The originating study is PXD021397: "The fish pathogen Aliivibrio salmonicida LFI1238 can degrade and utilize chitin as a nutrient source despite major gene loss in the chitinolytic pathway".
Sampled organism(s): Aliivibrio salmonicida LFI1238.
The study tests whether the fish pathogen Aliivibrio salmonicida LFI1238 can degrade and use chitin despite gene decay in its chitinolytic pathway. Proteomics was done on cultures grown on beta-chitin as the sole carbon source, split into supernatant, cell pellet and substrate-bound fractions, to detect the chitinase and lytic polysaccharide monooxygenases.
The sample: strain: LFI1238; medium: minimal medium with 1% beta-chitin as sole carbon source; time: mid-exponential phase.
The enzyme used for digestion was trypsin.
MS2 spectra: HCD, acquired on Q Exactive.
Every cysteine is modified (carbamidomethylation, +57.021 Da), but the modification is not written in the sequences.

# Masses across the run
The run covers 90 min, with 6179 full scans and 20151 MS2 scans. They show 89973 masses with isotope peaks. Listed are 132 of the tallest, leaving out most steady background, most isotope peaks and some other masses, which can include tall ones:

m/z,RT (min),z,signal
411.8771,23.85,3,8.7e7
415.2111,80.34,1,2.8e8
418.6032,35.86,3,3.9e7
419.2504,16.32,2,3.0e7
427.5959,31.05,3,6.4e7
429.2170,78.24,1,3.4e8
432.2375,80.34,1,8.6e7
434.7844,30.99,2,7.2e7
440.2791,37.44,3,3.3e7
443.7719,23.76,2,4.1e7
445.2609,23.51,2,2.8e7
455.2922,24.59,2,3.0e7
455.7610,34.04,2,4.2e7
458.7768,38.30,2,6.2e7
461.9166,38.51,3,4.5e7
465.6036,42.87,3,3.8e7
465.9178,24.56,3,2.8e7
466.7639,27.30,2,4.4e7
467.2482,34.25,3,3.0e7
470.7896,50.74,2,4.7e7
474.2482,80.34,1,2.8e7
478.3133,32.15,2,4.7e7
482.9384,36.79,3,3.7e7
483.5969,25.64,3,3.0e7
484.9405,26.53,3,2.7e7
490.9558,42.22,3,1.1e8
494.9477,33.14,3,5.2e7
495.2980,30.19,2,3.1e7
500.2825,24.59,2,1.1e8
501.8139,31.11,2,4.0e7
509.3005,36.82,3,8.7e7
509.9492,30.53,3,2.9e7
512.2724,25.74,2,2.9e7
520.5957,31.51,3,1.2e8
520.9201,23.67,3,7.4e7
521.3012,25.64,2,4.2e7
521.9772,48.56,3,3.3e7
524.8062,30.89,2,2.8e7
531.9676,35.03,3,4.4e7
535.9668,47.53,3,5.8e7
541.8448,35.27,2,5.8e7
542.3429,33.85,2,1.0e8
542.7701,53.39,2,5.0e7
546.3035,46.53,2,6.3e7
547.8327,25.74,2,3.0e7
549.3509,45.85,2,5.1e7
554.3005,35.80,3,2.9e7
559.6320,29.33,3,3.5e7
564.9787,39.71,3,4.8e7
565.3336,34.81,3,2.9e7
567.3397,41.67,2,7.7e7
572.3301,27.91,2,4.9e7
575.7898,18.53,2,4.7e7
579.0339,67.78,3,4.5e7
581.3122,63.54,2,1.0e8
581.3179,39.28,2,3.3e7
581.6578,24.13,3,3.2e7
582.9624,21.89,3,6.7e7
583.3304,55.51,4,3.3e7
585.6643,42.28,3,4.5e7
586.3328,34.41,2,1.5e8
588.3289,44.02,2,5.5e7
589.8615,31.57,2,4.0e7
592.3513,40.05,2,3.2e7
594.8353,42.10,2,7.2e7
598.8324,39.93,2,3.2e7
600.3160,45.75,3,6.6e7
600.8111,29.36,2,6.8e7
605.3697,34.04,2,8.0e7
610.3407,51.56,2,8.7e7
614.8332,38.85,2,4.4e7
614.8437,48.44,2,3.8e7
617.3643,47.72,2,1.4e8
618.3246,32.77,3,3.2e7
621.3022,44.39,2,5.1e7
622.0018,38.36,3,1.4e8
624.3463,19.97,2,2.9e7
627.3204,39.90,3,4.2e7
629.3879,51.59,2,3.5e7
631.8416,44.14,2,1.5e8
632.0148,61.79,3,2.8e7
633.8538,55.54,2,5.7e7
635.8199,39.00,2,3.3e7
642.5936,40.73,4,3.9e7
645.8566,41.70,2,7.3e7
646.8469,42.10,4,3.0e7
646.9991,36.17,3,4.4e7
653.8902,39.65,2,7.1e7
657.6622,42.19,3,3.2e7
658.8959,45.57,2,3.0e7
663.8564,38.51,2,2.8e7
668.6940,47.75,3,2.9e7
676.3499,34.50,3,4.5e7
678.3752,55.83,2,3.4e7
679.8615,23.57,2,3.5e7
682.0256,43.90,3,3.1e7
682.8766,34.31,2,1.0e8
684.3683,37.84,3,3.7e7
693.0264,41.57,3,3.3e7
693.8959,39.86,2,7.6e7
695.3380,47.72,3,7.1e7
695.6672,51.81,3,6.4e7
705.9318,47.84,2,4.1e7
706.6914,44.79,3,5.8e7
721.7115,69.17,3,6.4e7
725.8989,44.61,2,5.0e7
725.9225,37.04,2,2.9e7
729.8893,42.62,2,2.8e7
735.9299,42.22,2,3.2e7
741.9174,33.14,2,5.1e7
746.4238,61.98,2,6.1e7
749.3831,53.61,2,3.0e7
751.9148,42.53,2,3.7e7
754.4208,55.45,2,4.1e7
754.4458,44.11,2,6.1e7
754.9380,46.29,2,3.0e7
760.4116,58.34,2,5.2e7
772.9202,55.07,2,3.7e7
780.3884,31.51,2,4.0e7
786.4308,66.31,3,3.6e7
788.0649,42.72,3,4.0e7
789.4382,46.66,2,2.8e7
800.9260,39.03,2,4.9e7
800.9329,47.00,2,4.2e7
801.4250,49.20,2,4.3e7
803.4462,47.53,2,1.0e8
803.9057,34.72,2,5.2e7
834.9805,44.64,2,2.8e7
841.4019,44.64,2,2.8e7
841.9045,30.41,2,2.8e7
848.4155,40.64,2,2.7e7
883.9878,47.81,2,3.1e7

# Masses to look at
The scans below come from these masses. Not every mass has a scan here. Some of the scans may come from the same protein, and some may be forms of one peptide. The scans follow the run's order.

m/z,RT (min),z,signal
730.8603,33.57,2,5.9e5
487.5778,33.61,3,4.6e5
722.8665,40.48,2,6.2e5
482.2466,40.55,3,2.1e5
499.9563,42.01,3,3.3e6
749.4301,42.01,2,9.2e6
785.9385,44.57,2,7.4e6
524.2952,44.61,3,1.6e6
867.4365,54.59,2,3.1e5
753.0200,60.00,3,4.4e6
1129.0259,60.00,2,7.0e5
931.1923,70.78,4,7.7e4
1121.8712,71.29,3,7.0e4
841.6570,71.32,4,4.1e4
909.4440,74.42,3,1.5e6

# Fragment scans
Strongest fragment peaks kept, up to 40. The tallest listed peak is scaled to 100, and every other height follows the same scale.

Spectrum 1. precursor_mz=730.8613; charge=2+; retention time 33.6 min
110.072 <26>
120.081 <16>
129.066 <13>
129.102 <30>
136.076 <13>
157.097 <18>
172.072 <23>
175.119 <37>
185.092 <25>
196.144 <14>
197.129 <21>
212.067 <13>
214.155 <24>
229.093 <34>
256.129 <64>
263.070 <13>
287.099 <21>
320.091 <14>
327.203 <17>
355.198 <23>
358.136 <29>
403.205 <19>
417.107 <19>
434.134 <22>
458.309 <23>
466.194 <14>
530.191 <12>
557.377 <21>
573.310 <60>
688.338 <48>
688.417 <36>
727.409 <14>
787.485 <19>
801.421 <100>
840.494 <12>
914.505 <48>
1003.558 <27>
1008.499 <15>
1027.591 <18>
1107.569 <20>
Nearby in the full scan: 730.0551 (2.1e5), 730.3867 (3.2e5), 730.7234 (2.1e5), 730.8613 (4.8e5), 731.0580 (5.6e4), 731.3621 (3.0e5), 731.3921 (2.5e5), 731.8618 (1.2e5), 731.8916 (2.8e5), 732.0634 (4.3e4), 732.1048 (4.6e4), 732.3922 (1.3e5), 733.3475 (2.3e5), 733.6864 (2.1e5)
Peak identities: y1 +R at 175.119; y3 +NN at 403.205; y5 +AV at 573.310; y6 +D at 688.338; y7 +L at 801.421; y8 +I at 914.505; y9 +L at 1027.591; b2 +NG at 172.072; b3 +D at 287.099; b4 +M(ox) at 434.134; b4-NH3 at 417.107; b5-NH3 at 530.191; int. DM(ox) at 263.070; int. GDM(ox) at 320.091
Likeliest peptide: NGDM(ox)LILDAVNNR
Assignment confidence: confident, 99%
From: Phosphoenolpyruvate-protein phosphotransferase (ptsI, B6EJR1)
Likely interfering peptide: NNEVYLIEVNPR, charge 2, m/z 730.38; its peaks: b2 at 229.093; b3 at 358.136; y6 at 727.409; y7 at 840.494; y8 at 1003.558

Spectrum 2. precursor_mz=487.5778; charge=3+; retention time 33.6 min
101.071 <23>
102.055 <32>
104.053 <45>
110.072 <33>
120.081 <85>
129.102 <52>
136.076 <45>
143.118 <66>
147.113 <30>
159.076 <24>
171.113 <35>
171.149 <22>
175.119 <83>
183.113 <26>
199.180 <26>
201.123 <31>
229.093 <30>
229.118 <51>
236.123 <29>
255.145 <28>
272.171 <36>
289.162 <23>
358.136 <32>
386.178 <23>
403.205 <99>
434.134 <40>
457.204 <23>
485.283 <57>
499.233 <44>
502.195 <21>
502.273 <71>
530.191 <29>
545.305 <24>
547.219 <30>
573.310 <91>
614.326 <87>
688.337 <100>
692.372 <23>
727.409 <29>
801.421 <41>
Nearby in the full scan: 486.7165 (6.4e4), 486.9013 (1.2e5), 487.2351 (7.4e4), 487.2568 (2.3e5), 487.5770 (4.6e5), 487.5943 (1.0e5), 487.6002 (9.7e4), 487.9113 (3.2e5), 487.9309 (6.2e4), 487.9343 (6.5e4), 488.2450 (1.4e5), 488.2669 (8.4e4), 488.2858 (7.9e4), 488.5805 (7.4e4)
Same neutral mass as scan 1, in a different charge state and at about the same time. Recurring here: that scan's b4, y1, y3, y5, y6 and y7.
Peak identities: y1 +R at 175.119; y2 +N at 289.162; y3 +N at 403.205; y4 +V at 502.273; y5 +A at 573.310; y6 +D at 688.337; y7 +L at 801.421; b4 at 434.134; b5 +L at 547.219; y3-NH3 at 386.178; b5-NH3 at 530.191; imm(M) at 104.053
Likeliest peptide: NGDM(ox)LILDAVNNR
Assignment confidence: confident, 99%
From: Phosphoenolpyruvate-protein phosphotransferase (ptsI, B6EJR1)

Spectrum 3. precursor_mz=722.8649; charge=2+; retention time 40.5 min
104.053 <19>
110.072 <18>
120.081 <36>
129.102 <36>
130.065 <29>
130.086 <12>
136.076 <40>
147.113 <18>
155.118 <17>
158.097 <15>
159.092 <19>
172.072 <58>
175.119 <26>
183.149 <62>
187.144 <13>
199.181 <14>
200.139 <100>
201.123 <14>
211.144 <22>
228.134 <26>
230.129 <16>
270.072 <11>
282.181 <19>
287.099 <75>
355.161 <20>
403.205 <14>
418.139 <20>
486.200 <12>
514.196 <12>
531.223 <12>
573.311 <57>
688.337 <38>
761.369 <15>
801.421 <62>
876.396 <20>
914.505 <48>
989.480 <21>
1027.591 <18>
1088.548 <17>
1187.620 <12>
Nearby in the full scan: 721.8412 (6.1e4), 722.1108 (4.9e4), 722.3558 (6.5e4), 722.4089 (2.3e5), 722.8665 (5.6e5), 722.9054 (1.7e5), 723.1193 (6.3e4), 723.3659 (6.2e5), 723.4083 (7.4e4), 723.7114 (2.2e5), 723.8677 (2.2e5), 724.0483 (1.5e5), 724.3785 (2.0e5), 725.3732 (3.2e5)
Compared with scan 1, this peptide measures about 15.99 Da lighter. The peaks in common include scan 1's b3, y1, y3, y5, y6, y7, y8 and y9. Shifted by that mass: that scan's b4 to 418.139.
Peak identities: y1 +R at 175.119; y3 +NN at 403.205; y5 +AV at 573.311; y6 +D at 688.337; y7 +L at 801.421; y8 +I at 914.505; y9 +L at 1027.591; b2 +NG at 172.072; b3 +D at 287.099; b4 +M at 418.139; b5 +L at 531.223; b3-NH3 at 270.072; b5-NH3 at 514.196; imm(M) at 104.053
Likeliest peptide: NGDMLILDAVNNR
Assignment confidence: confident, 99%
From: Phosphoenolpyruvate-protein phosphotransferase (ptsI, B6EJR1)
Likely interfering peptide: WAPIAAESGVVVIDNTSHFR, charge 3, m/z 723.71; its peaks: y6 at 761.369; y7 at 876.396; y8 at 989.480; y9 at 1088.548; y10 at 1187.620

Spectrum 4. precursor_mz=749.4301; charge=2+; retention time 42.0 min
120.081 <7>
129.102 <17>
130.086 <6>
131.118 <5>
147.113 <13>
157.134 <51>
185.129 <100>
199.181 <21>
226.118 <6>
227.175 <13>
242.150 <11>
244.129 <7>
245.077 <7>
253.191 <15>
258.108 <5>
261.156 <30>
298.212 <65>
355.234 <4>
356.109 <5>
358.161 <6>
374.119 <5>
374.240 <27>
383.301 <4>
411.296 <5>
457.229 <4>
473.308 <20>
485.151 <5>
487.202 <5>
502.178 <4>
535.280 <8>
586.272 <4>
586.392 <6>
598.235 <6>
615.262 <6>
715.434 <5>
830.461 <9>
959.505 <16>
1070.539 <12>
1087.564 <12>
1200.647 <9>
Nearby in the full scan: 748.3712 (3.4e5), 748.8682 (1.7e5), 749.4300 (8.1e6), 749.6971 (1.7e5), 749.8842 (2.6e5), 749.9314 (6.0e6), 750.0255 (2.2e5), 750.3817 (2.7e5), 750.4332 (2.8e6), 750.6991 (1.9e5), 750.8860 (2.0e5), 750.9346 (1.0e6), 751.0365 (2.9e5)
Peak identities: y1 +K at 147.113; y2 +N at 261.156; y3 +L at 374.240; y4 +V at 473.308; y5 +I at 586.392; y6 +E at 715.434; y7 +D at 830.461; y8 +E at 959.505; y9 +Q at 1087.564; y10 +L at 1200.647; b2 +AL at 185.129; b3 +L at 298.212; b4 +L at 411.296; y1-H2O at 129.102; y1-NH3 at 130.086; y2-NH3 at 244.129; y9-NH3 at 1070.539; y9-H2O++ at 535.280; a2 at 157.134; a4 at 383.301; int. LL-CO at 199.181; int. LL at 227.175; int. LQ at 242.150; int. ED at 245.077; int. QE at 258.108; int. LLQ at 355.234; int. EDE-H2O at 356.109; int. DEI at 358.161; int. EDE at 374.119; int. DEIV at 457.229; int. EDEI at 487.202; int. QEDE at 502.178
Likeliest peptide: ALLLQEDEIVLNK
Assignment confidence: confident, 99%
From: Phosphoenolpyruvate-protein phosphotransferase (ptsI, B6EJR1)

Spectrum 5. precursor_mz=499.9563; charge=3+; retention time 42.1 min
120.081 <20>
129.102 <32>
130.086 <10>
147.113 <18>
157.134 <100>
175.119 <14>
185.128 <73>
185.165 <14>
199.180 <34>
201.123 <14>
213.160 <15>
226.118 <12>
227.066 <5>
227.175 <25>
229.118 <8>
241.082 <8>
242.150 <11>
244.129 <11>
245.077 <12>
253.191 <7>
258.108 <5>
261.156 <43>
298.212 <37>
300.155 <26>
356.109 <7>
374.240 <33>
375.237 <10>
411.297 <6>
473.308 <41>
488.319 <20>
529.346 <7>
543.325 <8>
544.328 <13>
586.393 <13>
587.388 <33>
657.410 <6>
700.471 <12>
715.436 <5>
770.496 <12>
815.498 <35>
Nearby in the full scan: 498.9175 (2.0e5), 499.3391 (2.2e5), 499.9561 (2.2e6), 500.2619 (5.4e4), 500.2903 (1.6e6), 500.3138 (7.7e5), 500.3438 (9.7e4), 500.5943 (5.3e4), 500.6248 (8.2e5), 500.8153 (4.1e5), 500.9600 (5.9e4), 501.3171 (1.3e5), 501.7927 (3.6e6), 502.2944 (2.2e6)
Same neutral mass as scan 4, at another charge and at about the same time. Shared peaks include scan 4's b3, b4, y1, y2, y3, y4, y5 and y6.
Peak identities: y1 +K at 147.113; y2 +N at 261.156; y3 +L at 374.240; y4 +V at 473.308; y5 +I at 586.393; y6 +E at 715.436; b2 +AL at 185.128; b3 +L at 298.212; b4 +L at 411.297; y1-H2O at 129.102; y1-NH3 at 130.086; y2-NH3 at 244.129; a2 at 157.134; int. IV-CO at 185.165; int. LL-CO at 199.180; int. IV at 213.160; int. ED-H2O at 227.066; int. LL at 227.175; int. LQ at 242.150; int. ED at 245.077; int. QE at 258.108
Likeliest peptide: ALLLQEDEIVLNK
Assignment confidence: confident, 99%
From: Phosphoenolpyruvate-protein phosphotransferase (ptsI, B6EJR1)

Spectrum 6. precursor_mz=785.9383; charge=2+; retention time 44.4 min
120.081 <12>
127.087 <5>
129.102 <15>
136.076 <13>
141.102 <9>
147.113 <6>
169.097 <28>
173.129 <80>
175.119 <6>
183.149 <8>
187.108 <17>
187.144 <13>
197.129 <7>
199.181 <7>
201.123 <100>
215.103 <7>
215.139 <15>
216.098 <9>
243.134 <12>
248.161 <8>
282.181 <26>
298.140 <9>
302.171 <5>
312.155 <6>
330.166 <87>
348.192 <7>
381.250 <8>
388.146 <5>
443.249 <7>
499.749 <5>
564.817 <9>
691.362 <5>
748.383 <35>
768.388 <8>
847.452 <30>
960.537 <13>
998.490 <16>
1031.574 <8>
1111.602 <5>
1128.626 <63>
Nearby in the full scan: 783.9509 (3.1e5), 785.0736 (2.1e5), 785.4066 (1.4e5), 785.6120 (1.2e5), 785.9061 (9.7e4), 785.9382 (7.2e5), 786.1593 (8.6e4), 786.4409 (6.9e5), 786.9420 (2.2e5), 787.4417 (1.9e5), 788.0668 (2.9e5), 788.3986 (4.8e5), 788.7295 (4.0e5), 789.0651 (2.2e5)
Peak identities: y1 +K at 147.113; y2 +T at 248.161; y6 at 691.362; y7 +G at 748.383; y8 +V at 847.452; y9 +I at 960.537; y10 +A at 1031.574; y11 +P at 1128.626; y11++ at 564.817; b2 +SL at 201.123; b3 +E at 330.166; b4 +L at 443.249; y1-H2O at 129.102; y11-NH3 at 1111.602; b3-H2O at 312.155; a2 at 173.129; a3 at 302.171; int. PA-CO at 141.102; int. PA at 169.097; int. IT-CO at 187.144; int. IT-H2O at 197.129; int. IT at 215.139; int. TN at 216.098; int. LE at 243.134; int. LPA at 282.181; int. PAIV at 381.250; int. GTND at 388.146
Likeliest peptide: SLELPAIVGTNDITK
Assignment confidence: confident, 99%
From: Phosphoenolpyruvate-protein phosphotransferase (ptsI, B6EJR1)

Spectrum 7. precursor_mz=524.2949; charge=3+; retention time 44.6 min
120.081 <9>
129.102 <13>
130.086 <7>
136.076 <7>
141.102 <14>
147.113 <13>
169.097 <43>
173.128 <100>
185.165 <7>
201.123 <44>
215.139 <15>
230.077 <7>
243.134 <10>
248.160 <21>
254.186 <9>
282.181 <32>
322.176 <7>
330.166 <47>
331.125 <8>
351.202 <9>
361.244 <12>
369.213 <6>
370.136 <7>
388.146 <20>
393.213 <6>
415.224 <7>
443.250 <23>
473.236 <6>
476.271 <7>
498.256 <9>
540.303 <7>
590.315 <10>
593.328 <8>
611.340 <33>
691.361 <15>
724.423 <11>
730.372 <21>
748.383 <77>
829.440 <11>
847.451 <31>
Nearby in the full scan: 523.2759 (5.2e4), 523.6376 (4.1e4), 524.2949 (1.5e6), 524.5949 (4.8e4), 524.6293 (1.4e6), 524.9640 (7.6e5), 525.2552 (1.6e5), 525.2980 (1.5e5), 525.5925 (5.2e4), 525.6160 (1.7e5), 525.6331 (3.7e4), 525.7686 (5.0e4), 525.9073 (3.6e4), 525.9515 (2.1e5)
Same neutral mass as scan 6, at another charge and at about the same time. Shared peaks include that scan's b2, b3, b4, y1, y2, y6, y7 and y8.
Peak identities: y1 +K at 147.113; y2 +T at 248.160; y3 +I at 361.244; y4 +D at 476.271; y5 +N at 590.315; y6 +T at 691.361; y7 +G at 748.383; y8 +V at 847.451; b2 +SL at 201.123; b3 +E at 330.166; b4 +L at 443.250; b5 +P at 540.303; b6 +A at 611.340; b7 +I at 724.423; y1-H2O at 129.102; y1-NH3 at 130.086; y7-H2O at 730.372; y8-H2O at 829.440; y8-H2O++ at 415.224; b6-H2O at 593.328; a2 at 173.128; int. PA-CO at 141.102; int. PA at 169.097; int. IT at 215.139; int. ND at 230.077; int. LE at 243.134; int. LPA at 282.181; int. TND at 331.125; int. GTND at 388.146
Likeliest peptide: SLELPAIVGTNDITK
Assignment confidence: confident, 99%
From: Phosphoenolpyruvate-protein phosphotransferase (ptsI, B6EJR1)

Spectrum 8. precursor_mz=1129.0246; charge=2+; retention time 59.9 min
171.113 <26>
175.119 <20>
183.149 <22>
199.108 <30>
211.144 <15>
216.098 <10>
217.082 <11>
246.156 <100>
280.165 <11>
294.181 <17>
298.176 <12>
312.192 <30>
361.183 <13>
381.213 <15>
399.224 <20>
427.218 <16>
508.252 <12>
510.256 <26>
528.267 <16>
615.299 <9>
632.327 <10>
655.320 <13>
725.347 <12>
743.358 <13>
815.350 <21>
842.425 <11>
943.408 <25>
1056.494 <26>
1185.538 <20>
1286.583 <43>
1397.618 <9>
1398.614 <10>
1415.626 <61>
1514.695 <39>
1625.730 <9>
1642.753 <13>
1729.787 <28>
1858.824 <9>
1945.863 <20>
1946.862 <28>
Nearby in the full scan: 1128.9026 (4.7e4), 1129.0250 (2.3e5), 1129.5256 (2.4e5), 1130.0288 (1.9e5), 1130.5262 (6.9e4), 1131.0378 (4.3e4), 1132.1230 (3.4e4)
Peak identities: y1 +R at 175.119; y2 +A at 246.156; y3 +D at 361.183; y4 +F at 508.252; y5 +F at 655.320; y6 +C at 815.350; y7 +Q at 943.408; y8 +I at 1056.494; y9 +E at 1185.538; y10 +T at 1286.583; y11 +E at 1415.626; y12 +V at 1514.695; y13 +Q at 1642.753; y14 +S at 1729.787; y15 +E at 1858.824; y16 +S at 1945.863; b2 +TP at 199.108; b3 +I at 312.192; b4 +S at 399.224; b5 +E at 528.267; b6 +S at 615.299; b7 +Q at 743.358; b8 +V at 842.425; y11-H2O at 1397.618; y13-NH3 at 1625.730; b3-H2O at 294.181; b4-H2O at 381.213; b5-H2O at 510.256; b7-H2O at 725.347; a2 at 171.113; int. PI-CO at 183.149; int. PI at 211.144; int. SQ at 216.098; int. SE at 217.082; int. PIS-H2O at 280.165; int. PIS at 298.176; int. PISE at 427.218; y11-H2O iso1 at 1398.614; y16 iso1 at 1946.862
Likeliest peptide: TPISESQVETEIQCFFDAR
Assignment confidence: confident, 99%
From: Phosphoenolpyruvate-protein phosphotransferase (ptsI, B6EJR1)

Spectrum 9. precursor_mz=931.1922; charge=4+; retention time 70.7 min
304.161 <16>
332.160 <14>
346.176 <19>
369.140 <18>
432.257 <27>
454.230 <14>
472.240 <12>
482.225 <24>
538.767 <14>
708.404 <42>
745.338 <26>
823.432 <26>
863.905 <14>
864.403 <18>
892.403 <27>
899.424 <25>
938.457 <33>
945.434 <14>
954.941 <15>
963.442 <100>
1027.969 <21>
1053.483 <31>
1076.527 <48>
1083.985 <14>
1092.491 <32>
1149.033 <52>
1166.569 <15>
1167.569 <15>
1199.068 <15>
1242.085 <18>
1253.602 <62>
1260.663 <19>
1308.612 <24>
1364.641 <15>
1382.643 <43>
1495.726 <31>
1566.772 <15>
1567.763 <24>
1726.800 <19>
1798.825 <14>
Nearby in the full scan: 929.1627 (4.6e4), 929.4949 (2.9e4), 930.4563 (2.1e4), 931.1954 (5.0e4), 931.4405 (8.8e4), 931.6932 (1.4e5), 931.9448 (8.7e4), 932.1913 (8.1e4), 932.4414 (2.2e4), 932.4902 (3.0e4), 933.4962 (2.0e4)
Peak identities: y2 +ER at 304.161; y3 +K at 432.257; y5 +YL at 708.404; y6 +D at 823.432; y7 +D at 938.457; y8 +D at 1053.483; y9 +L at 1166.569; y10 +S at 1253.602; y11 +E at 1382.643; y12 +L at 1495.726; y13 +A at 1566.772; y14 +C at 1726.800; y14++ at 863.905; y15++ +A at 899.424; y17++ +EQ at 1027.969; y18++ +E at 1092.491; y19++ +I at 1149.033; y21++ +SV at 1242.085; b4 at 472.240; b7 +SAD at 745.338; b8 +F at 892.403; b9 +A at 963.442; b9++ at 482.225; b10 +I at 1076.527; b10++ at 538.767; y11-H2O at 1364.641; y16-NH3++ at 954.941; y18-NH3++ at 1083.985; b4-H2O at 454.230; b9-H2O at 945.434; b12-H2O at 1308.612; y14++ iso1 at 864.403; y9 iso1 at 1167.569; y13 iso1 at 1567.763
Likeliest peptide: DDKLSADFAIYSVIEEQACALESLDDDYLKER
Assignment confidence: confident, 99%
From: Phosphoenolpyruvate-protein phosphotransferase (ptsI, B6EJR1)

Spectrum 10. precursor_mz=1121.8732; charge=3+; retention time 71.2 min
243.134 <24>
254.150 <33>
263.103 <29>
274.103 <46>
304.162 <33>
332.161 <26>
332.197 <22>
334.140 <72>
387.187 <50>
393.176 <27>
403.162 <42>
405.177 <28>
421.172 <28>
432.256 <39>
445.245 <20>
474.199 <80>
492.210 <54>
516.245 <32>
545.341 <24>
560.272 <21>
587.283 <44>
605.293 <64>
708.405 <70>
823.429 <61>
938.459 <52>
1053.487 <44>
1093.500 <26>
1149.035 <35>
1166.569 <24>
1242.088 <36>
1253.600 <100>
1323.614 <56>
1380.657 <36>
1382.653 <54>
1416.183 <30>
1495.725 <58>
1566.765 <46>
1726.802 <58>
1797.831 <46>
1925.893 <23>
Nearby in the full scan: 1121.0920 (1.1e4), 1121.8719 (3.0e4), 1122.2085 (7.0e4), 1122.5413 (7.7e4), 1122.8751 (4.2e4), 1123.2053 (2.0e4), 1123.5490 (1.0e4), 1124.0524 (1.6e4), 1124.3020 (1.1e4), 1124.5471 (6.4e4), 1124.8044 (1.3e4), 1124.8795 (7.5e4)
Compared with scan 9, this peptide measures about 358.14 Da lighter. Recurring here: scan 9's y8, y9, y10, y11, y12, y14, y19++ and y21++. Shifted by that mass: scan 9's b7 to 387.187 (b4 here), b9 to 605.293 (b6 here).
Peak identities: y2 +ER at 304.162; y3 +K at 432.256; y4 +L at 545.341; y5 +Y at 708.405; y6 +D at 823.429; y7 +D at 938.459; y8 +D at 1053.487; y9 +L at 1166.569; y10 +S at 1253.600; y11 +E at 1382.653; y12 +L at 1495.725; y14 +CA at 1726.802; y16 +QA at 1925.893; y19++ +IEE at 1149.035; y21++ +SV at 1242.088; y22++ +Y at 1323.614; b4 at 387.187; b6 +FA at 605.293; b14 at 1566.765; b16 +AC at 1797.831; b3-H2O at 254.150; b5-H2O at 516.245; b6-H2O at 587.283; int. IE at 243.134; int. DF at 263.103; int. SAD at 274.103; int. FAI at 332.197; int. ADF at 334.140; int. ADFA at 405.177; int. SADF at 421.172; int. CALE at 474.199
Likeliest peptide: LSADFAIYSVIEEQACALESLDDDYLKER
Assignment confidence: confident, 99%
From: Phosphoenolpyruvate-protein phosphotransferase (ptsI, B6EJR1)

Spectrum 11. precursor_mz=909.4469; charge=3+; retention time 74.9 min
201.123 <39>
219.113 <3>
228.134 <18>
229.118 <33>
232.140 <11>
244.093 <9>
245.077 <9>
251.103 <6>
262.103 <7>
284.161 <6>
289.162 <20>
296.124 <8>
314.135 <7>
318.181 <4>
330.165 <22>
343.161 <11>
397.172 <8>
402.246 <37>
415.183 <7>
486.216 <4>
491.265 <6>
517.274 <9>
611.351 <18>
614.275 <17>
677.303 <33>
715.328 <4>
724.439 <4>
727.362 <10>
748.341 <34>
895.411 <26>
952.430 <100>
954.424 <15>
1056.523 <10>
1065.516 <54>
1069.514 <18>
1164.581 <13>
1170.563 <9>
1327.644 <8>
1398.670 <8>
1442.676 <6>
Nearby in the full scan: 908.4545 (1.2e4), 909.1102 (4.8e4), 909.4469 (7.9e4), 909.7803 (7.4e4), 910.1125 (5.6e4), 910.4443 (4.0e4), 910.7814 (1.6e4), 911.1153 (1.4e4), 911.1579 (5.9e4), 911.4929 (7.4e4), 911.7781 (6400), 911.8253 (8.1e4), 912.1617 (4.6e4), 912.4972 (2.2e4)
Peak identities: y2 +GR at 232.140; y3 +G at 289.162; y4 +I at 402.246; y5 +D at 517.274; y6 +C at 677.303; y7 +A at 748.341; y8 +F at 895.411; y9 +G at 952.430; y10 +L at 1065.516; y11 +V at 1164.581; y12 +Y at 1327.644; y13 +D at 1442.676; b2 +DL at 229.118; b3 +T at 330.165; b10 at 1056.523; b11 +N at 1170.563; b13 +LD at 1398.670; a2 at 201.123; int. FA at 219.113; int. IN at 228.134; int. PSE-H2O at 296.124; int. PSE at 314.135; int. LGF at 318.181; int. NLD at 343.161; int. TPSE at 415.183; int. PSETA at 486.216; int. PSETAQ at 614.275
Likeliest peptide: DLTPSETAQINLDYVLGFACDIGGR with an M+1 precursor
Assignment confidence: confident, 99%
From: Phosphoenolpyruvate-protein phosphotransferase (ptsI, B6EJR1)

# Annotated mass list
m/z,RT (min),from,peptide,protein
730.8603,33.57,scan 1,NGDM(ox)LILDAVNNR,ptsI
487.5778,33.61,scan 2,NGDM(ox)LILDAVNNR,ptsI
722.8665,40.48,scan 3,NGDMLILDAVNNR,ptsI
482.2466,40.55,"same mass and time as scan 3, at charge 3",NGDMLILDAVNNR,ptsI
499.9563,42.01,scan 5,ALLLQEDEIVLNK,ptsI
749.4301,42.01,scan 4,ALLLQEDEIVLNK,ptsI
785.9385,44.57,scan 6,SLELPAIVGTNDITK,ptsI
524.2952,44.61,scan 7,SLELPAIVGTNDITK,ptsI
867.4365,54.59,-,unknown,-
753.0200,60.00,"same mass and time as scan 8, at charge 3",TPISESQVETEIQCFFDAR,ptsI
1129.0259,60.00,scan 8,TPISESQVETEIQCFFDAR,ptsI
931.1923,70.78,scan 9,DDKLSADFAIYSVIEEQACALESLDDDYLKER,ptsI
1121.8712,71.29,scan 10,LSADFAIYSVIEEQACALESLDDDYLKER,ptsI
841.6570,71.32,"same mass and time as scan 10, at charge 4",LSADFAIYSVIEEQACALESLDDDYLKER,ptsI
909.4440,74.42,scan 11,DLTPSETAQINLDYVLGFACDIGGR with an M+1 precursor,ptsI

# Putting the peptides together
- Scans 1, 2, 3, 4, 5, 6, 7, 8, 9, 10 and 11: 7 peptides of Phosphoenolpyruvate-protein phosphotransferase (ptsI, B6EJR1). These scans cover residues 16-47, 95-126, 162-186, 196-210 and 214-226 of its 574 residues.